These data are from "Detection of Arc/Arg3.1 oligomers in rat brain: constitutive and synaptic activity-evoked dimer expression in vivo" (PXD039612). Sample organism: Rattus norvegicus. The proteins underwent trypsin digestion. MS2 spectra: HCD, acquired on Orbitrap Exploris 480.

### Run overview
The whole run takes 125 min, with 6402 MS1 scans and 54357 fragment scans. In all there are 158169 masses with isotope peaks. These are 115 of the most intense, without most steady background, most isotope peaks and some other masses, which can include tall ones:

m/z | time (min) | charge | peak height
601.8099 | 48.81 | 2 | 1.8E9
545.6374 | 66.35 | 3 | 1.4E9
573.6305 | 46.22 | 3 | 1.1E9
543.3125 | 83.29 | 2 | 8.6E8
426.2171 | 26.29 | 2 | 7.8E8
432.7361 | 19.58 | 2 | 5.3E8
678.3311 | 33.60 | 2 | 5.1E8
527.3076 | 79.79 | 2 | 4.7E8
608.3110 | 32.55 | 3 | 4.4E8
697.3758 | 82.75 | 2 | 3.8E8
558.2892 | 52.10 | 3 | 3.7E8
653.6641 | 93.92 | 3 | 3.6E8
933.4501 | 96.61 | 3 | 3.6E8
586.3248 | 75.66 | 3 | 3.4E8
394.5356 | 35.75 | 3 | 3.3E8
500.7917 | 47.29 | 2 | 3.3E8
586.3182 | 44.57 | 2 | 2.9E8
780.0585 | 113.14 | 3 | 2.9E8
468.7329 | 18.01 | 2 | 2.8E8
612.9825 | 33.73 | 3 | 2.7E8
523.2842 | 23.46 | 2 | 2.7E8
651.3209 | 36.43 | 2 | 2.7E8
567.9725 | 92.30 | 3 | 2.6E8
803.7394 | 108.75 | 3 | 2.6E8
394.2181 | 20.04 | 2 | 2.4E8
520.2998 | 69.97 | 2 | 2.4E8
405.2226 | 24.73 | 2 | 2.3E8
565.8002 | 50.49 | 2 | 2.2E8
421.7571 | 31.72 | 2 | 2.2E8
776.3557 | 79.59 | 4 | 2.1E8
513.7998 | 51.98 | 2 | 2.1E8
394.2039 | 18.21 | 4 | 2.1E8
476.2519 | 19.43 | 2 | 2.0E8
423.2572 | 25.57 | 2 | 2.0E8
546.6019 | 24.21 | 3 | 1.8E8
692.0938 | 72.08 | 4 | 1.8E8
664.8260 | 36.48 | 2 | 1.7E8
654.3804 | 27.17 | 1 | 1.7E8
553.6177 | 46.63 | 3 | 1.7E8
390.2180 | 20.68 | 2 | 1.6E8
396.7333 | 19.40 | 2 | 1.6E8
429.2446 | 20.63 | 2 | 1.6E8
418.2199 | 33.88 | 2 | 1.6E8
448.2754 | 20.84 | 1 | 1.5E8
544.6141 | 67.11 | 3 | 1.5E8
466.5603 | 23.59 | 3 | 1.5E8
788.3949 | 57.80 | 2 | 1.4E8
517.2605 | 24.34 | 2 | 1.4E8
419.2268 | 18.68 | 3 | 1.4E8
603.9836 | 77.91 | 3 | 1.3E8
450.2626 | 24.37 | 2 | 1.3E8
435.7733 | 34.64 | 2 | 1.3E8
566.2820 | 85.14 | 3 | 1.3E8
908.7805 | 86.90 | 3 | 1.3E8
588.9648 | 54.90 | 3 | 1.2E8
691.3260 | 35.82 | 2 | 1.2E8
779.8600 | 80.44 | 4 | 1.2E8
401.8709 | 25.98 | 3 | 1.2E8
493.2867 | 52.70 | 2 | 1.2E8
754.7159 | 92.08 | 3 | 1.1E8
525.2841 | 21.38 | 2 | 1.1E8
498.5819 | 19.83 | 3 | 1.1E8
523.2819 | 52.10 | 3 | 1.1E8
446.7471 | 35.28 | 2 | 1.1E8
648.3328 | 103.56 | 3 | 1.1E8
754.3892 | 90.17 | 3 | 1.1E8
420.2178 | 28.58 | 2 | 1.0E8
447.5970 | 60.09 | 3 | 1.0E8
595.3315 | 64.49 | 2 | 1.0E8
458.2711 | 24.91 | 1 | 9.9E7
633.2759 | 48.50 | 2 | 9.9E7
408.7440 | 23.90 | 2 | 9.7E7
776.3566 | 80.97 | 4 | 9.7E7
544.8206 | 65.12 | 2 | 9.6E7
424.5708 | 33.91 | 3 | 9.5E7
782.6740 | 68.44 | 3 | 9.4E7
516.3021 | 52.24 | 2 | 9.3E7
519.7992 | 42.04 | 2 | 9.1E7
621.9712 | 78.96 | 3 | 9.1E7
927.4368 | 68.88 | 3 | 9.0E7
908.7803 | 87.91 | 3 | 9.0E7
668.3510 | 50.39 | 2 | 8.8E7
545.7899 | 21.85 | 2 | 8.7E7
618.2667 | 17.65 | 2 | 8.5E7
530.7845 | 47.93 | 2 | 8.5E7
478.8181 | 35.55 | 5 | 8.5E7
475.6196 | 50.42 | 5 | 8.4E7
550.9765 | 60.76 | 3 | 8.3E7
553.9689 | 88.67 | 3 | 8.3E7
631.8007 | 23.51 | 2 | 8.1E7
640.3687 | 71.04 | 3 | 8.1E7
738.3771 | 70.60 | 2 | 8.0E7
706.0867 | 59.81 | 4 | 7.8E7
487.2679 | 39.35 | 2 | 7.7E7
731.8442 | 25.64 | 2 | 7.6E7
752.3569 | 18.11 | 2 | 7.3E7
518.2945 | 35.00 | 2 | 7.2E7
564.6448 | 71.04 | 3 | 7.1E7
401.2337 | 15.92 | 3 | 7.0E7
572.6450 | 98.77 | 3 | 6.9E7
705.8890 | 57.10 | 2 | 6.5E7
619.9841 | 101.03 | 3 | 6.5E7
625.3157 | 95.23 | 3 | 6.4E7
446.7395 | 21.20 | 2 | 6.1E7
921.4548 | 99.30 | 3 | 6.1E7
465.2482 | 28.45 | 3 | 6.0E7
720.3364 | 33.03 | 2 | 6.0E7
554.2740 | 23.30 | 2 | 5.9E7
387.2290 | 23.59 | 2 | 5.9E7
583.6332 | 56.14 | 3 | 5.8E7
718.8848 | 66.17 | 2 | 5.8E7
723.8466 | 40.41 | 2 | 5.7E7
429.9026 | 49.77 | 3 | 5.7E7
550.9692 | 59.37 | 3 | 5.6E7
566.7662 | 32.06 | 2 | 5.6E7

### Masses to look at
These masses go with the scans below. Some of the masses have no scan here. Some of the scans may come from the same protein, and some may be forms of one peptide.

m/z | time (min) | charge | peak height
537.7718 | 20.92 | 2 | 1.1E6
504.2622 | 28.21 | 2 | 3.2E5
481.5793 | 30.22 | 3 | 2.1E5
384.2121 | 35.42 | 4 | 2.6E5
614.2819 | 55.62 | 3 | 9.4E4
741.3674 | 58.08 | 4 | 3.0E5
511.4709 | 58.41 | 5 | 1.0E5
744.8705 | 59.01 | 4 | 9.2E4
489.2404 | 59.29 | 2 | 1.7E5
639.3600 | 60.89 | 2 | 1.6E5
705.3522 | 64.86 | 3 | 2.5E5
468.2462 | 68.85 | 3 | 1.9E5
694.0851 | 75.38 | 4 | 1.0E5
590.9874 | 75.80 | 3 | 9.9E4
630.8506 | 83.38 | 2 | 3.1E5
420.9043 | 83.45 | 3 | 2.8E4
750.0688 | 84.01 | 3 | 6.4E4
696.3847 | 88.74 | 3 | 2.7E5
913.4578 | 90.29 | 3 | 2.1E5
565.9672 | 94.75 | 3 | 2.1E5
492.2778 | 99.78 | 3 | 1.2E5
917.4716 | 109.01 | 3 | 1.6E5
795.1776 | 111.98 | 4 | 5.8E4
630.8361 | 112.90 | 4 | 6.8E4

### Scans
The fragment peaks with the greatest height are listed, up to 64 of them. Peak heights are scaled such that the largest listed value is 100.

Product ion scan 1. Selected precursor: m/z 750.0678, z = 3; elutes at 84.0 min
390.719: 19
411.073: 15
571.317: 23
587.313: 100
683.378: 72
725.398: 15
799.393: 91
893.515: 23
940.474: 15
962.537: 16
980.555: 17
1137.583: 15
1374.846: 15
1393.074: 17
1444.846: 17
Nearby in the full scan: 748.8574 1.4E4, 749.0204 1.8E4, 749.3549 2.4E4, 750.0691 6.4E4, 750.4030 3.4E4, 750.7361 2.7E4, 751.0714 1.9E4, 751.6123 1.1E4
Rank 1: RLEGLNPLSLENLPDPEVSR
Est. probability: 0.90
Also possible: none
Source protein: Coiled-coil domain-containing protein 86 (Ccdc86, Q5XIB5)
Assignments: 587.313 = y5; 799.393 = y7; 683.378 = b6; 893.515 = b8; 390.719 = b7++; 980.555 = b9; 962.537 = b9-H2O; 725.398 = b13++

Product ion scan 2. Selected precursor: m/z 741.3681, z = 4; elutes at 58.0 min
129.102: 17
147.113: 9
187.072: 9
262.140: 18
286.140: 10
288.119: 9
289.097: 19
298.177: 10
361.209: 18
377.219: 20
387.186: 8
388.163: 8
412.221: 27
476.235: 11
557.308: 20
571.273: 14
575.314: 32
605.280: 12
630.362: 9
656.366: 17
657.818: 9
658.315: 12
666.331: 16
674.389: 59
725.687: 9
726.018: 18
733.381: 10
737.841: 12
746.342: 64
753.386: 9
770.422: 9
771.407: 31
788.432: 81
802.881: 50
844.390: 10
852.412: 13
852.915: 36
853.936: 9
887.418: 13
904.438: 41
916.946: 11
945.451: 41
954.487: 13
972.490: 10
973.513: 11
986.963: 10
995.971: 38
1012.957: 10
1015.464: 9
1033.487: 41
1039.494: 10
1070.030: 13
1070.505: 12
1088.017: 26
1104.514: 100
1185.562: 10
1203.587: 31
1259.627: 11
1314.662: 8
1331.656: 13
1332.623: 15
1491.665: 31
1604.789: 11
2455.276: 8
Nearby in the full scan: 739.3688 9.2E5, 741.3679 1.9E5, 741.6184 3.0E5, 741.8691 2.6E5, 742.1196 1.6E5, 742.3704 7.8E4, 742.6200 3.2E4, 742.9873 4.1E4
Rank 1: KTFPTVNPSTGEVIC(cam)QVAEGNKEDVDK
Est. probability: 0.99
Also possible: none
Source protein: Aldehyde dehydrogenase, mitochondrial (Aldh2, P11884)
Assignments: 1104.514 = y10; 788.432 = b7; 746.342 = y13++; 674.389 = b6; 802.881 = y14++; 1033.487 = y9; 904.438 = y8; 945.451 = y17++; 995.971 = y18++; 575.314 = b5; 771.407 = b7-NH3; 1203.587 = y11; 1491.665 = y13; 412.221 = PTVN internal; 1088.017 = y20++; 557.308 = b5-H2O; 377.219 = b3; 289.097 = C(cam)Q internal; 262.140 = y2; 361.209 = y3; 726.018 = y20+++ 13C; 129.102 = y1-H2O; 666.331 = y12++; 571.273 = PSTGEV internal; 852.412 = y15++; 887.418 = y8-NH3; 1331.656 = y12; 605.280 = y5; 658.315 = y12-NH3++ 13C; 737.841 = y13-NH3++; 476.235 = y4; 1259.627 = b12; 916.946 = y16++; 286.140 = PST internal; 1185.562 = y11-H2O; 298.177 = PTV internal; 1039.494 = y19++; 986.963 = y18-H2O++; 733.381 = y6; 725.687 = y20+++; 288.119 = TGE internal; 657.818 = y12-NH3++; 147.113 = y1; 770.422 = b7-H2O; 187.072 = GE internal; 1015.464 = y9-H2O; 387.186 = TGEV internal; 388.163 = C(cam)QV internal

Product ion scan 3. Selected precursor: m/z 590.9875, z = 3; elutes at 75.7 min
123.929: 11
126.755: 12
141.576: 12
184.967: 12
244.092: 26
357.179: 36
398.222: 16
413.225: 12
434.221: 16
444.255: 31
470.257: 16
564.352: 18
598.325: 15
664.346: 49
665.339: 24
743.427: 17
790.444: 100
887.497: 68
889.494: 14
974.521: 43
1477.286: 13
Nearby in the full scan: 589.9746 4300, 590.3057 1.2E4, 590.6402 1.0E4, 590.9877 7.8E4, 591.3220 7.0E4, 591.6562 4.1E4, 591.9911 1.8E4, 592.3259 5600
Rank 1: NELLQAQSPPELYLR
Est. probability: 0.99
Also possible: none
Source protein: BAG family molecular chaperone regulator 5 (Bag5, Q5QJC9)
Assignments: 790.444 = y6; 887.497 = y7; 974.521 = y8; 357.179 = b3; 444.255 = y7++; 244.092 = b2; 564.352 = y4; 470.257 = b4; 598.325 = b5

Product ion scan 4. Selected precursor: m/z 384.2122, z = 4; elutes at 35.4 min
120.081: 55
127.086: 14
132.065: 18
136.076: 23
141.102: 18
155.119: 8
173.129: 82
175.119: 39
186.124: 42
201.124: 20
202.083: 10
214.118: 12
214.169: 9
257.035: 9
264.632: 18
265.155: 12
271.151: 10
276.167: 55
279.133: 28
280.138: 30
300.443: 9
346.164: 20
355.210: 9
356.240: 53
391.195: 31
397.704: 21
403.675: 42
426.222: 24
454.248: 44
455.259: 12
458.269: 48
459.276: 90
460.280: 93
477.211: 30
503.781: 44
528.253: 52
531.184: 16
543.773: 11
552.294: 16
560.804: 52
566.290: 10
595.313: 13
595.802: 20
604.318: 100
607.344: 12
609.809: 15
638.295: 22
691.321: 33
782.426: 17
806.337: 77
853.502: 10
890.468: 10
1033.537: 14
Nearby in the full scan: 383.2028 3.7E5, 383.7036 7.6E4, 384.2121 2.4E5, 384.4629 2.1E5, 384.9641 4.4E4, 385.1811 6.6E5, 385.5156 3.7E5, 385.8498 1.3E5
Rank 1: NVLSNVLRPDNHR
Est. probability: 0.99
Also possible: none
Source protein: Par-6 (Partitioning defective 6) homolog beta (C. elegans) (Predicted) (Pard6b, A6JXM9)
Assignments: 604.318 = y10++; 560.804 = y9++; 454.248 = y7++; 503.781 = y8++; 186.124 = a2; 175.119 = y1; 426.222 = y3; 638.295 = y5; 397.704 = y6++; 595.802 = y10-NH3++; 552.294 = y9-NH3++; 595.313 = y10-H2O++; 214.118 = b2; 890.468 = y7-NH3

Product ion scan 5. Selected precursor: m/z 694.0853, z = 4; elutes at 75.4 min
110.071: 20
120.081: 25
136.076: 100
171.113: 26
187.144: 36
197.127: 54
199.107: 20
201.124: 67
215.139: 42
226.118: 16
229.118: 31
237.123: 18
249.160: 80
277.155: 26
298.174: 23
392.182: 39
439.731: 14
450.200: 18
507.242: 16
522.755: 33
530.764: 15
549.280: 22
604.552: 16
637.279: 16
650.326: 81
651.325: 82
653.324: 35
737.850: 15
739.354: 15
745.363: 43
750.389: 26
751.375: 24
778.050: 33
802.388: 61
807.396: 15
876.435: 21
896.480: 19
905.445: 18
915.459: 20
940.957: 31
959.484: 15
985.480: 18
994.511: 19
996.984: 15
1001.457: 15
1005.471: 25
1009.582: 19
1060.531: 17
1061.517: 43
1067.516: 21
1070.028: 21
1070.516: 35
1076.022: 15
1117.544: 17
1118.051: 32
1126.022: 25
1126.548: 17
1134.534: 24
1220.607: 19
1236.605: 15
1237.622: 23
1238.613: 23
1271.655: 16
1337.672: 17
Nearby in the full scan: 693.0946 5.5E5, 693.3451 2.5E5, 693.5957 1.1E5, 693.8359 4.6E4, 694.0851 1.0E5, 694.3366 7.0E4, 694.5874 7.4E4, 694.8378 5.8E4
Rank 1: YLDLEEEADNTHAFDLGQNHSIIK at M+1
Est. probability: 0.90
Also possible: none
Source protein: BAG family molecular chaperone regulator 5 (Bag5, Q5QJC9)
Assignments: 136.076 = imm(Y); 249.160 = a2; 392.182 = b3; 187.144 = y3++; 940.957 = y17++; 277.155 = b2; 1005.471 = y18++; 1126.022 = y20-NH3++; 120.081 = imm(F); 1134.534 = y20++; 1070.028 = y19++; 110.071 = imm(H); 1009.582 = y9; 896.480 = y8; 905.445 = y16++; 1271.655 = y11; 996.984 = y18-NH3++

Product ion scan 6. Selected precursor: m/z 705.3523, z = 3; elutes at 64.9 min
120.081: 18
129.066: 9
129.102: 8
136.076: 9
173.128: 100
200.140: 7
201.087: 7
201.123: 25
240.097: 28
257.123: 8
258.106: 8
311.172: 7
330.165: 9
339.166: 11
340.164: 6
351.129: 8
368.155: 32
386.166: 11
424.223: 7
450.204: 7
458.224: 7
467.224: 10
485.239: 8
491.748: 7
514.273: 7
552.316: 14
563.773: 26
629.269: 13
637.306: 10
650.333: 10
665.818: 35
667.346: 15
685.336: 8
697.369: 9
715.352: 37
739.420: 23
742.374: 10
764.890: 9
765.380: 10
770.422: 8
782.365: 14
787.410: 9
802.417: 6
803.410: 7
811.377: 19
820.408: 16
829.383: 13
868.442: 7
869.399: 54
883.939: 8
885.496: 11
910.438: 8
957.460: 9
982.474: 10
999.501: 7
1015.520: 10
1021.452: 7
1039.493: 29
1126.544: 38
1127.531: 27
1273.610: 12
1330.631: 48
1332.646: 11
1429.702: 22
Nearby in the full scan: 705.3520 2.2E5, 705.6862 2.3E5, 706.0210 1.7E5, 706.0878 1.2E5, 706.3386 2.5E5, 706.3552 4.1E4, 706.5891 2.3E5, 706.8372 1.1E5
Rank 1: SIEQQVVGFSGLSDDKNYK
Est. probability: 0.99
Also possible: none
Source protein: BAG family molecular chaperone regulator 5 (Bag5, Q5QJC9)
Assignments: 173.128 = a2; 869.399 = y7; 1330.631 = y12; 1126.544 = y10; 715.352 = y13++; 665.818 = y12++; 368.155 = EQQ-H2O internal; 1039.493 = y9; 563.773 = y10++; 201.123 = b2; 1429.702 = y13; 120.081 = imm(F); 820.408 = y15-NH3++; 667.346 = y5; 552.316 = y4; 782.365 = y6; 1273.610 = y11; 386.166 = EQQ internal; 637.306 = y11++; 982.474 = y8; 957.460 = y17++; 330.165 = b3; 764.890 = y14++; 136.076 = imm(Y); 257.123 = QQ internal; 883.939 = y16-H2O++; 485.239 = EQQV internal; 129.102 = y1-H2O; 491.748 = y8++; 458.224 = b4; 424.223 = y3

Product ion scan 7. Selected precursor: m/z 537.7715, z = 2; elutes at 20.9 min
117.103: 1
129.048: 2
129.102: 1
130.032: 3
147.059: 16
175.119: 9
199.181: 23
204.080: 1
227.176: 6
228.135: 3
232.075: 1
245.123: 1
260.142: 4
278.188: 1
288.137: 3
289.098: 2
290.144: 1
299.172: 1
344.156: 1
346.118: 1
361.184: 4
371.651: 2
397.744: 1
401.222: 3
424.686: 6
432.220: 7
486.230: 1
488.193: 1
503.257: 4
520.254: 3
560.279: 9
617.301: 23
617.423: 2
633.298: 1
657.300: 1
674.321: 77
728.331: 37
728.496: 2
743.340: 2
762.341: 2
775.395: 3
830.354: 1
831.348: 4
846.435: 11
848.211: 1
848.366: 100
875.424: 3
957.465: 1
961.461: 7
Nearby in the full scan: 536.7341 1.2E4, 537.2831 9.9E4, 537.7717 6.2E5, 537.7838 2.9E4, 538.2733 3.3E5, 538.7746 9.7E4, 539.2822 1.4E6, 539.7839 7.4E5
Rank 1: LLC(pam)GGGAAADR
Est. probability: 0.90
Also possible: none
Source protein: Aldehyde dehydrogenase, mitochondrial (Aldh2, P11884)
Assignments: 848.366 = y9; 674.321 = y8; 199.181 = a2; 617.301 = y7; 175.119 = y1; 560.279 = y6; 961.461 = y10; 432.220 = y4; 227.176 = b2; 424.686 = y9++; 260.142 = LC(pam)-CO internal; 361.184 = y3; 503.257 = y5; 831.348 = y9-NH3; 401.222 = b3; 288.137 = LC(pam) internal; 289.098 = C(pam)GG internal; 486.230 = y5-NH3; 830.354 = y9-H2O; 657.300 = y8-NH3; 204.080 = C(pam)G-CO internal; 290.144 = y2; 344.156 = y3-NH3; 346.118 = C(pam)GGG internal; 232.075 = C(pam)G internal

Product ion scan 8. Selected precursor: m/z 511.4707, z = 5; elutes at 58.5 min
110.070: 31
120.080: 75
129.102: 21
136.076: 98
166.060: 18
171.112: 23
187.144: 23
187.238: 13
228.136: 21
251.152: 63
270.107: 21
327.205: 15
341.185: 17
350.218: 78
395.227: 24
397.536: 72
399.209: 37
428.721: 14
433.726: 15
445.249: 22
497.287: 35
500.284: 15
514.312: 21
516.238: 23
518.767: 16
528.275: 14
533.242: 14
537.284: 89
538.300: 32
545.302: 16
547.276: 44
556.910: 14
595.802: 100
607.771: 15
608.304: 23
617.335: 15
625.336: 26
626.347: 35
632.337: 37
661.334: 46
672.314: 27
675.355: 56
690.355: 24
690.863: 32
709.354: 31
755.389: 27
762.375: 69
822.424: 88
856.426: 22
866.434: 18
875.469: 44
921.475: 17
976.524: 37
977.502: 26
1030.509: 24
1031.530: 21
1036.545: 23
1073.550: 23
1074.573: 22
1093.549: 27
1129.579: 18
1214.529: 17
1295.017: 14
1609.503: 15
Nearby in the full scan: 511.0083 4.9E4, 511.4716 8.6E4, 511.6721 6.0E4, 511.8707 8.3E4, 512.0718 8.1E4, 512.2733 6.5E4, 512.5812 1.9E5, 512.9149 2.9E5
Rank 1: IHVFQFARPPGETPTLTHETFK
Est. probability: 0.99
Also possible: none
Source protein: Ectonucleoside triphosphate diphosphohydrolase 6 (Entpd6, Q9ER31)
Assignments: 537.284 = y9++; 350.218 = b3; 120.080 = imm(F); 762.375 = y6; 251.152 = b2; 661.334 = y5; 875.469 = y7; 976.524 = y8; 497.287 = b4; 690.863 = b12++ 13C; 110.070 = imm(H); 1093.549 = y19-H2O++; 755.389 = b6-NH3; 672.314 = y12-NH3++; 625.336 = b5; 395.227 = y3; 690.355 = b12++; 1073.550 = y9; 129.102 = y1-H2O; 617.335 = b11-NH3++; 500.284 = b8++; 528.275 = y9-H2O++

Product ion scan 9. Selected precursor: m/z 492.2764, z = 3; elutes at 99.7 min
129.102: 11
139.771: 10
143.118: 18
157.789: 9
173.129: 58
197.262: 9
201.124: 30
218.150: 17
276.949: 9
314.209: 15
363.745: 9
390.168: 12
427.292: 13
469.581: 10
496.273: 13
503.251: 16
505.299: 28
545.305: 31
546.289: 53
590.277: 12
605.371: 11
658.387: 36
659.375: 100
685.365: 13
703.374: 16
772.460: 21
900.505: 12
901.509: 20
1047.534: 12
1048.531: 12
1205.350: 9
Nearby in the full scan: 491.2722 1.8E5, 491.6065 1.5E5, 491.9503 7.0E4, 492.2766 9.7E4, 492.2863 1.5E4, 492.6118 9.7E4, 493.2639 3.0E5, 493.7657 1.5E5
Rank 1: KSAESSILSPTLNK
Est. probability: 0.90
Also possible: none
Source protein: Hypothetical gene supported by BC079057 (Predicted) (C5h1orf141, A6JRS6)
Assignments: 659.375 = y6; 772.460 = y7; 503.251 = b5; 703.374 = b7; 685.365 = b7-H2O; 590.277 = b6; 129.102 = y1-H2O
Looks chimeric with: TVLIM(ox)ELINNVAK (3+, m/z 491.95): 201.124 = b2; 218.150 = y2; 314.209 = b3; 427.292 = b4; 545.305 = y5; 658.387 = y6

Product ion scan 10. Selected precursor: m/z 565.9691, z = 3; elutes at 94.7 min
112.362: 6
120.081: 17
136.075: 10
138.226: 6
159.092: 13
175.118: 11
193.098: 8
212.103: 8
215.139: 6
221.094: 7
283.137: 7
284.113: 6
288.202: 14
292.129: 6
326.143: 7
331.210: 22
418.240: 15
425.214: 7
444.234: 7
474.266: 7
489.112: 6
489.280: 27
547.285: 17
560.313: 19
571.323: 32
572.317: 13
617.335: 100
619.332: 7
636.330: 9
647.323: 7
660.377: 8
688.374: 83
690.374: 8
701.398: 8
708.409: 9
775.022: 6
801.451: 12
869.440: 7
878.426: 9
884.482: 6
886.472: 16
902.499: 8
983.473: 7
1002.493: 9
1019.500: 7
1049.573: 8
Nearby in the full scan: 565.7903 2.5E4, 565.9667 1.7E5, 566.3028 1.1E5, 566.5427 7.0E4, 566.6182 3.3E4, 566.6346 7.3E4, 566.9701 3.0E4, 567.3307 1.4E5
Rank 1: ASAAQAFFTIAGAASGVR
Est. probability: 0.90
Also possible: none
Source protein: Ectonucleoside triphosphate diphosphohydrolase 6 (Entpd6, Q9ER31)
Assignments: 617.335 = y7; 688.374 = y8; 489.280 = y5; 331.210 = y3; 560.313 = y6; 120.081 = imm(F); 418.240 = y4; 801.451 = y9; 175.118 = y1; 902.499 = y10; 212.103 = b3-H2O; 1049.573 = y11; 283.137 = b4-H2O; 647.323 = b7; 884.482 = y10-H2O; 215.139 = TI internal

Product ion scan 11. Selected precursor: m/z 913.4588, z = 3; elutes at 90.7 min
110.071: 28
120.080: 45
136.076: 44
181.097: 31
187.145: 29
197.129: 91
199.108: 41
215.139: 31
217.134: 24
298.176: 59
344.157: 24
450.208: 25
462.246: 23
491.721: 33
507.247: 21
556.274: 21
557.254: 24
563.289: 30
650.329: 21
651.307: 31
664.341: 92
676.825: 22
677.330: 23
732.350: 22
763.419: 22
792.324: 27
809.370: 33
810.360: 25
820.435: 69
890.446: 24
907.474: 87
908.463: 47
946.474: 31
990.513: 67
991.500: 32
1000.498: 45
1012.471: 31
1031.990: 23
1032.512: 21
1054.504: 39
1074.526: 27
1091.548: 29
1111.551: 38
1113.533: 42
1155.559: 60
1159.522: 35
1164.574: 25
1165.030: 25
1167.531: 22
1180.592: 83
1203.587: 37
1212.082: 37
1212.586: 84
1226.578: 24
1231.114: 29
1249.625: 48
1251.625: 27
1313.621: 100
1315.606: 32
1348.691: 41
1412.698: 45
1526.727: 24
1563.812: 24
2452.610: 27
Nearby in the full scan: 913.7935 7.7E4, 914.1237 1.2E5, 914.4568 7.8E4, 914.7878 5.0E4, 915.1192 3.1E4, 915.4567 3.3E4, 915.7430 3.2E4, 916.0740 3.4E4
Rank 1: no peptide assigned

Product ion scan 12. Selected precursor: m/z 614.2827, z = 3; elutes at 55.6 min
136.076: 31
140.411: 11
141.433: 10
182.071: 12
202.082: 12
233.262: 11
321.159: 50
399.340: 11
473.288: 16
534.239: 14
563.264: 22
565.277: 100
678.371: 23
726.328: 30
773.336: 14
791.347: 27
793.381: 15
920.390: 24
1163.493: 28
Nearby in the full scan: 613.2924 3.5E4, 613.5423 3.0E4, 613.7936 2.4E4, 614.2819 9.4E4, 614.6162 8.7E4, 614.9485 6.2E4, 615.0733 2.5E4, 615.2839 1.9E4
Rank 1: YNFHGTAEQDLPFC(pam)K
Est. probability: 0.40
Also possible: none
Source protein: Tyrosine-protein kinase CSK (Csk, P32577), if the peptide is right
Assignments: 565.277 = y4; 321.159 = y2; 136.076 = imm(Y); 1163.493 = b10; 791.347 = b7; 920.390 = b8; 678.371 = y5; 793.381 = y6; 773.336 = b7-H2O

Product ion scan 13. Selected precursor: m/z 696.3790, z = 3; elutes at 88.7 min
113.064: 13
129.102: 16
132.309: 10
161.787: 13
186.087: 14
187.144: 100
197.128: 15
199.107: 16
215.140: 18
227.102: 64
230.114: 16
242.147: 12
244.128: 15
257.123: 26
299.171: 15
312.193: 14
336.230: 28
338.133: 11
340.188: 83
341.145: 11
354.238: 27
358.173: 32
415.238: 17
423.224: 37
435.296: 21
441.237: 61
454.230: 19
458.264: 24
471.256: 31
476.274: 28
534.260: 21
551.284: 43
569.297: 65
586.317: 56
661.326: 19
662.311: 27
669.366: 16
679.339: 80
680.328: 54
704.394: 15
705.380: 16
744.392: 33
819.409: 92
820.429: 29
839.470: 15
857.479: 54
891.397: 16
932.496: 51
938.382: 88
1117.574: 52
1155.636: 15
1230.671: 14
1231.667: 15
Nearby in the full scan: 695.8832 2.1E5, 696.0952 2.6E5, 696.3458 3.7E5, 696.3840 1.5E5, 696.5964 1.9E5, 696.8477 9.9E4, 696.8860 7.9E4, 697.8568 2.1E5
Rank 1: SKTELQGLIGQLDEVSLEK
Est. probability: 0.90
Also possible: none
Source protein: BAG family molecular chaperone regulator 5 (Bag5, Q5QJC9)
Assignments: 819.409 = y7; 857.479 = b8; 1117.574 = y10; 932.496 = y8; 744.392 = b7; 476.274 = y4; 458.264 = y4-H2O; 669.366 = b6-H2O; 129.102 = y1-H2O; 199.107 = b2-NH3; 839.470 = b8-H2O; 704.394 = y6; 299.171 = b3-H2O; 1231.667 = y11 13C; 1155.636 = b11; 1230.671 = y11

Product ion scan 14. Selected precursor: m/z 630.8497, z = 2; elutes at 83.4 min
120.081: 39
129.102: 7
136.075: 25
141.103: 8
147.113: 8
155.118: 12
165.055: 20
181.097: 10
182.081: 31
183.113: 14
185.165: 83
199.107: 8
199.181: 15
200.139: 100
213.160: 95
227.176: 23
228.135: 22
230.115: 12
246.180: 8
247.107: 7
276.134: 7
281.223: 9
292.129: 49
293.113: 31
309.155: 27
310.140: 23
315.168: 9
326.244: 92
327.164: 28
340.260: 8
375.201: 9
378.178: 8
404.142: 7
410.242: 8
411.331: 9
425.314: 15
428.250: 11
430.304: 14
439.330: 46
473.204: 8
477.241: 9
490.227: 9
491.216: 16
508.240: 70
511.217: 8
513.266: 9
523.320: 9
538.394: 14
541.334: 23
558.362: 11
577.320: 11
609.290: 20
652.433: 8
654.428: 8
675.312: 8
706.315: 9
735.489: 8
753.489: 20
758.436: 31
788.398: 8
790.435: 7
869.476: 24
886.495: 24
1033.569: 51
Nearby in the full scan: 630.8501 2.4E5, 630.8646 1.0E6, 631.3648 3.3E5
Rank 1: NIFQEAQALVK
Est. probability: 0.99
Also possible: none
Source protein: BAG family molecular chaperone regulator 5 (Bag5, Q5QJC9)
Assignments: 200.139 = a2; 1033.569 = y9; 120.081 = imm(F); 758.436 = y7; 886.495 = y8; 869.476 = y8-NH3; 541.334 = y5-NH3; 228.135 = b2; 430.304 = y4; 558.362 = y5; 375.201 = b3; 147.113 = y1; 246.180 = y2; 129.102 = y1-H2O

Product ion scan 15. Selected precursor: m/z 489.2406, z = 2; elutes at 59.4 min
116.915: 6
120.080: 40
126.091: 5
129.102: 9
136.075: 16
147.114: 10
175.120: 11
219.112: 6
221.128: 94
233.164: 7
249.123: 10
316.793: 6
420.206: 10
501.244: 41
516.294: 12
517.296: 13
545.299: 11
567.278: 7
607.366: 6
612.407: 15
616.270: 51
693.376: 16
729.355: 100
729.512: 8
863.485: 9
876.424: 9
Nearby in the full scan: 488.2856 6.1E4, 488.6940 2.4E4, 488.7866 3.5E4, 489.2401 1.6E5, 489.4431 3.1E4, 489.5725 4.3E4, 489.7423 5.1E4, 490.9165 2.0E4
Rank 1: TFLDYYR
Est. probability: 0.99
Also possible: none
Source protein: BEN domain containing 5 (Agbl4, A0ABK0L590)
Assignments: 729.355 = y5; 221.128 = a2; 616.270 = y4; 501.244 = y3; 120.080 = imm(F); 136.075 = imm(Y); 175.120 = y1; 249.123 = b2; 876.424 = y6

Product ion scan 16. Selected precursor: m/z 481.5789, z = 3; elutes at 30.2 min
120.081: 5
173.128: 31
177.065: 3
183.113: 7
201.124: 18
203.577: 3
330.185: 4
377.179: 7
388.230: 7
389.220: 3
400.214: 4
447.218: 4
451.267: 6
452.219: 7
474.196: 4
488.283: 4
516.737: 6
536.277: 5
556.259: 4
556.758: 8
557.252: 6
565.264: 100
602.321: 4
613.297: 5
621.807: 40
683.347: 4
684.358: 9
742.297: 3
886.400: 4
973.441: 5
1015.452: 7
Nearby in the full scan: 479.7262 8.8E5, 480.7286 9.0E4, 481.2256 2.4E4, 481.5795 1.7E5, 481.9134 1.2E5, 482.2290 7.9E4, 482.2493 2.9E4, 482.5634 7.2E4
Rank 1: SLLPEEDRDNVR
Est. probability: 0.99
Also possible: none
Source protein: FHF complex subunit HOOK-interacting protein 1B (Fhip1b, A0ABK0LEE8)
Assignments: 565.264 = y9++; 621.807 = y10++; 173.128 = a2; 201.124 = b2; 556.758 = y9-NH3++; 377.179 = y9+++; 183.113 = b2-H2O; 452.219 = y7++; 388.230 = y3; 1015.452 = y8-NH3; 516.737 = y8++; 613.297 = y10-NH3++; 886.400 = y7-NH3; 330.185 = y5++; 556.259 = y9-H2O++; 742.297 = PEEDRD internal

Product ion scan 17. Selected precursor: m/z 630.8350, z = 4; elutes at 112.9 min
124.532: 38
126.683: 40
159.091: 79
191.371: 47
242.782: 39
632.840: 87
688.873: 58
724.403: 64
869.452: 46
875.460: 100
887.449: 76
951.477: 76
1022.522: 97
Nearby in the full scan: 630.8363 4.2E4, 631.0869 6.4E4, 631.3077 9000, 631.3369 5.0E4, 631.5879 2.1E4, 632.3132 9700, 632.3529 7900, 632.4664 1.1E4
Rank 1: KIDNVETSWALGAIFHYIDSLK
Est. probability: 0.60
Also possible: none
Source protein: Ectonucleoside triphosphate diphosphohydrolase 6 (Entpd6, Q9ER31), if the peptide is right
Assignments: 875.460 = y7; 1022.522 = y8; 159.091 = imm(W); 887.449 = b8; 724.403 = y13++; 688.873 = y12++; 869.452 = b8-H2O

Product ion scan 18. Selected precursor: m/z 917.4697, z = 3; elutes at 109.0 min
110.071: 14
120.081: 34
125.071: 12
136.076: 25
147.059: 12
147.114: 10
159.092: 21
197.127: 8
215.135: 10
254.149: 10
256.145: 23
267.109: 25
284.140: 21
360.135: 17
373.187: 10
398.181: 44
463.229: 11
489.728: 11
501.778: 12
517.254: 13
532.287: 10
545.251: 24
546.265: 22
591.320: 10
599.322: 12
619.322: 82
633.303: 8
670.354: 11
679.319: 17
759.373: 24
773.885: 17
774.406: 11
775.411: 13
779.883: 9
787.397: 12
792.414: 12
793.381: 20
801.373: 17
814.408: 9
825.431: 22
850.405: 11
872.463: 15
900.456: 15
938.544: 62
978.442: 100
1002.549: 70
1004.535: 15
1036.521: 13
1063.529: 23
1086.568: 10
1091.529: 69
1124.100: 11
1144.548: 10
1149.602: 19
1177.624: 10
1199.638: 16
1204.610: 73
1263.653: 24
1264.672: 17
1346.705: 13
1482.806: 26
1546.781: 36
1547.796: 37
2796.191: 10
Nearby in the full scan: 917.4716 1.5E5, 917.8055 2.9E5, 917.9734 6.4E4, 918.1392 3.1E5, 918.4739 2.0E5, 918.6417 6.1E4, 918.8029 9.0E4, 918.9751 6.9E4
Rank 1: HEPVGVC(pam)GQIIPWNFPLLM(ox)QAWK
Est. probability: 0.85
Also possible: none
Source protein: Aldehyde dehydrogenase, mitochondrial (Aldh2, P11884)
Assignments: 978.442 = b9; 619.322 = b6; 1204.610 = b11; 1002.549 = y8; 1091.529 = b10; 938.544 = y8-CH4SO; 398.181 = PWN internal; 1547.796 = y12 13C; 1546.781 = y12; 120.081 = imm(F); 267.109 = b2; 1263.653 = y10; 545.251 = PWNF internal; 1063.529 = a10; 256.145 = PW-CO internal; 546.265 = b10++; 284.140 = PW internal; 159.092 = imm(W); 793.381 = b7; 1149.602 = y9; 360.135 = C(pam)GQ internal; 679.319 = y5; 773.885 = y12++; 110.071 = imm(H); 599.322 = PLLM(ox)Q internal; 792.414 = y6; 501.778 = y8++; 489.728 = b9++; 463.229 = b4; 670.354 = PLLM(ox)QA internal; 254.149 = PVG internal; 147.114 = y1; 591.320 = a6; 532.287 = y4; 197.127 = PV internal

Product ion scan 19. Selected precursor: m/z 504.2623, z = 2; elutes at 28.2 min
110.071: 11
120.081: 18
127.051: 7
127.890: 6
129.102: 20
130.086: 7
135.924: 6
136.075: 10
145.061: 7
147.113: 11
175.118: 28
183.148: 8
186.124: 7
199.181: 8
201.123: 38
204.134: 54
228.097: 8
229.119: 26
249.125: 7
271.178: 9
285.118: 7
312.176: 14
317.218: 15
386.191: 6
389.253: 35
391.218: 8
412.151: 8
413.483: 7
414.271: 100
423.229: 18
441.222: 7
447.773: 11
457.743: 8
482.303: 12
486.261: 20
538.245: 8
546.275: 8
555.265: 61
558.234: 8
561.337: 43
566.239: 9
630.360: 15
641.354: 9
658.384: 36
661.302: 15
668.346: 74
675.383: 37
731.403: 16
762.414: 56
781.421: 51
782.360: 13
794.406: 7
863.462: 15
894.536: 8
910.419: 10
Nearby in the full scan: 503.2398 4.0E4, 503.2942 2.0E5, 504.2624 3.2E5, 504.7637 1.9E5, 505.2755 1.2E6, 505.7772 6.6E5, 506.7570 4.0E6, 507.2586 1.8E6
Rank 1: GSTSNFPIGK
Est. probability: 0.99
Also possible: none
Source protein: BEN domain containing 5 (Agbl4, A0ABK0L590)
Assignments: 414.271 = y4; 762.414 = y7; 204.134 = y2; 561.337 = y5; 675.383 = y6; 129.102 = y1-H2O; 423.229 = y8-H2O++; 120.081 = imm(F); 863.462 = y8; 317.218 = y3; 147.113 = y1; 228.097 = b3-H2O; 127.051 = b2-H2O; 130.086 = y1-NH3; 186.124 = y2-H2O; 145.061 = b2

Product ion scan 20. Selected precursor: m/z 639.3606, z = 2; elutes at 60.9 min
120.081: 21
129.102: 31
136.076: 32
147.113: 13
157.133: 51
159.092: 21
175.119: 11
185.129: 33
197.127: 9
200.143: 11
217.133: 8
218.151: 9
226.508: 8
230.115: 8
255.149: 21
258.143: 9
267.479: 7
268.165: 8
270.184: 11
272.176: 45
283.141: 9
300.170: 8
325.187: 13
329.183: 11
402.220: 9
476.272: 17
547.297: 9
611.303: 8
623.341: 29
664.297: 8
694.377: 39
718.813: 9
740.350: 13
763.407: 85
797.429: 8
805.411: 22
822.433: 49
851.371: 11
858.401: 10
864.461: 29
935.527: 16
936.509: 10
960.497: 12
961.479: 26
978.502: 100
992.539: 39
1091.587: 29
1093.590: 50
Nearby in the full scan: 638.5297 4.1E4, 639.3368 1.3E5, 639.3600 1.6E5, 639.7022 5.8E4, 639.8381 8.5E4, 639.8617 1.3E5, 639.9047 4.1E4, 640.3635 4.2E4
Rank 1: AITGIQAFTVEK
Est. probability: 0.99
Also possible: none
Source protein: Glutaryl-CoA dehydrogenase, mitochondrial (Gcdh, A6IY64)
Assignments: 157.133 = a2; 1093.590 = y10; 822.433 = y7; 694.377 = y6; 992.539 = y9; 185.129 = b2; 129.102 = y1-H2O; 623.341 = y5; 805.411 = y7-NH3; 120.081 = imm(F); 476.272 = y4; 935.527 = y8; 147.113 = y1; 325.187 = b4-H2O; 547.297 = y10++; 258.143 = y2-H2O; 268.165 = b3-H2O
Looks chimeric with: WLNTPNTYLR (2+, m/z 639.34): 175.119 = y1; 300.170 = b2; 763.407 = y6; 864.461 = y7; 978.502 = y8; 1091.587 = y9

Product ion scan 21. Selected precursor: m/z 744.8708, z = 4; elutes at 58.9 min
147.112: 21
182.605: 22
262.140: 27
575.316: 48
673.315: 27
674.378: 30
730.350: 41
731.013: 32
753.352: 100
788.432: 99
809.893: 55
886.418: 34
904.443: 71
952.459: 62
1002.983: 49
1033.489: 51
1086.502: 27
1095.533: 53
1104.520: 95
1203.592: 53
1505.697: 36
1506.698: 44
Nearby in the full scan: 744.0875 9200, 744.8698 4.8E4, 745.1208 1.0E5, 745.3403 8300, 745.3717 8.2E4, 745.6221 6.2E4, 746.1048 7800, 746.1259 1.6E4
Against scan 2, this peptide measures about 14.01 Da heavier. Shared peaks include that scan's b6, b7, y1, y2, y8, y9, y10 and y11. Shifted by that mass, divided by the ion's charge: that scan's y13 to 1505.697, y13++ to 753.352, y14++ to 809.893, y17++ to 952.459, y18++ to 1002.983.
Rank 1: KTFPTVNPSTGEVIC(pam)QVAEGNKEDVDK
Est. probability: 0.75
Also possible: none
Source protein: Aldehyde dehydrogenase, mitochondrial (Aldh2, P11884), if the peptide is right
Assignments: 753.352 = y13++; 788.432 = b7; 1104.520 = y10; 904.443 = y8; 952.459 = y17++; 809.893 = y14++; 1203.592 = y11; 1033.489 = y9; 1002.983 = y18++; 575.316 = b5; 1506.698 = y13 13C; 730.350 = y20+++; 1505.697 = y13; 886.418 = y8-H2O; 674.378 = b6; 262.140 = y2; 1086.502 = y10-H2O; 147.112 = y1

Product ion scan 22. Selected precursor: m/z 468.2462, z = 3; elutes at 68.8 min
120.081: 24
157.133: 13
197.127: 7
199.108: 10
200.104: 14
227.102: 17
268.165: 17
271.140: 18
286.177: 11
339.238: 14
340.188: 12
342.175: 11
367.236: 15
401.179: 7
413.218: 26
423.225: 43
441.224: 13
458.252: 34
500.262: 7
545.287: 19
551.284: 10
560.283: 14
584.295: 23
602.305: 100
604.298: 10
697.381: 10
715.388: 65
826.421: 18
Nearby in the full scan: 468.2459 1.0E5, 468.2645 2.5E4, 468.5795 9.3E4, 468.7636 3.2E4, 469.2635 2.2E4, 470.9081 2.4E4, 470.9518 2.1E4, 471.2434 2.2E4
Rank 1: AAQAAFQLGSPWR
Est. probability: 0.99
Also possible: none
Source protein: Aldehyde dehydrogenase, mitochondrial (Aldh2, P11884)
Assignments: 602.305 = y5; 715.388 = y6; 458.252 = y3; 413.218 = b5; 120.081 = imm(F); 584.295 = y5-H2O; 545.287 = y4; 271.140 = b3; 826.421 = y7-NH3; 560.283 = b6; 200.104 = AQ internal; 441.224 = y3-NH3; 342.175 = b4; 697.381 = y6-H2O

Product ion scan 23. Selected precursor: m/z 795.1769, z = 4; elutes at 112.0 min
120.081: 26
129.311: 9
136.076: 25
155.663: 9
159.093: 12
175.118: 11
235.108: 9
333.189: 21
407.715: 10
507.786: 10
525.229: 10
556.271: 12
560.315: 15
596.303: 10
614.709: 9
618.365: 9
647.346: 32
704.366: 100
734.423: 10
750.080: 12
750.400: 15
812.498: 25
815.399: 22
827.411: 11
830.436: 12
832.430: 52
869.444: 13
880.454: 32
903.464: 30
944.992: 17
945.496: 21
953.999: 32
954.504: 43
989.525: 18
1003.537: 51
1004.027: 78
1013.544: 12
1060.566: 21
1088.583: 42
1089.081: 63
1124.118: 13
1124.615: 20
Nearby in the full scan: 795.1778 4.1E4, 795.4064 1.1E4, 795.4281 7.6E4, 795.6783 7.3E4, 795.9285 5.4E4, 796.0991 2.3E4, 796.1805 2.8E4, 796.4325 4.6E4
Rank 1: IDLGVHVDGFIANVAHTFVIGVAQGSQVTGR
Est. probability: 0.90
Also possible: none
Source protein: Proliferation-associated protein 2G4 (Pa2g4, Q6AYD3)
Assignments: 704.366 = y7; 1089.081 = b21++ 13C; 832.430 = y8; 1003.537 = b19++; 954.504 = b18++ 13C; 1088.583 = b21++; 647.346 = y6; 953.999 = b18++; 880.454 = b17++; 903.464 = y9; 120.081 = imm(F); 815.399 = y8-NH3; 945.496 = b18-NH3++; 333.189 = y3; 944.992 = b18-H2O++; 560.315 = y5; 175.118 = y1; 734.423 = b7; 407.715 = y8-H2O++

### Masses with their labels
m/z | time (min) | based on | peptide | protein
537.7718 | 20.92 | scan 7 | LLC(pam)GGGAAADR | Aldh2
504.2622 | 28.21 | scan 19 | GSTSNFPIGK | Agbl4
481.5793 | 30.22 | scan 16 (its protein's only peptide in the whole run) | SLLPEEDRDNVR | Fhip1b (rests on one peptide)
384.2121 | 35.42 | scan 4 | NVLSNVLRPDNHR | Pard6b
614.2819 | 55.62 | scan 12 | YNFHGTAEQDLPFC(pam)K (only a guess) | Csk, if the peptide is right
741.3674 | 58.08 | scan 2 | KTFPTVNPSTGEVIC(cam)QVAEGNKEDVDK | Aldh2
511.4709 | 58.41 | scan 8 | IHVFQFARPPGETPTLTHETFK | Entpd6
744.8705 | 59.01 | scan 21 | KTFPTVNPSTGEVIC(pam)QVAEGNKEDVDK (uncertain) | Aldh2, if the peptide is right
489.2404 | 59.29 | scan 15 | TFLDYYR | Agbl4
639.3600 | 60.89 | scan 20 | AITGIQAFTVEK | Gcdh
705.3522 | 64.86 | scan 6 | SIEQQVVGFSGLSDDKNYK | Bag5
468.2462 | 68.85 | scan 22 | AAQAAFQLGSPWR | Aldh2
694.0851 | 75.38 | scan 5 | YLDLEEEADNTHAFDLGQNHSIIK at M+1 | Bag5
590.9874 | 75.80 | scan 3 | NELLQAQSPPELYLR | Bag5
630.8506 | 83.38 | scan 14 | NIFQEAQALVK | Bag5
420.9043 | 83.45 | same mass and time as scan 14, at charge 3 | NIFQEAQALVK | Bag5
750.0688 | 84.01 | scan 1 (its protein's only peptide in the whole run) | RLEGLNPLSLENLPDPEVSR | Ccdc86 (rests on one peptide)
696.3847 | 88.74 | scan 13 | SKTELQGLIGQLDEVSLEK | Bag5
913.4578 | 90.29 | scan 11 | unknown | -
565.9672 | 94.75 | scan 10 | ASAAQAFFTIAGAASGVR | Entpd6
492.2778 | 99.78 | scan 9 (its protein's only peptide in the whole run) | KSAESSILSPTLNK | C5h1orf141 (rests on one peptide)
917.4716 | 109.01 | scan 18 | HEPVGVC(pam)GQIIPWNFPLLM(ox)QAWK | Aldh2
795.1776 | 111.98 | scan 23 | IDLGVHVDGFIANVAHTFVIGVAQGSQVTGR | Pa2g4
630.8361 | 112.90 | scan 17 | KIDNVETSWALGAIFHYIDSLK (uncertain) | Entpd6, if the peptide is right

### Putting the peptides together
- Scans 2, 7, 18 and 22: 4 peptides of Aldehyde dehydrogenase, mitochondrial (Aldh2, P11884). These scans cover residues 54-80, 84-96, 175-197 and 386-396 of its 519 residues. Scan 21 may belong here too.
- Scans 3, 5, 6, 13 and 14: 5 peptides of BAG family molecular chaperone regulator 5 (Bag5, Q5QJC9). These scans cover residues 22-40, 96-106, 255-278 and 291-324 of its 447 residues.
- Scans 8 and 10: 2 peptides of Ectonucleoside triphosphate diphosphohydrolase 6 (Entpd6, Q9ER31). These scans cover residues 37-54 and 87-108 of its 455 residues. Scan 17 may belong here too.
- Scans 15 and 19: 2 peptides of BEN domain containing 5 (Agbl4, A0ABK0L590). These scans cover residues 422-428 and 458-467 of its 483 residues.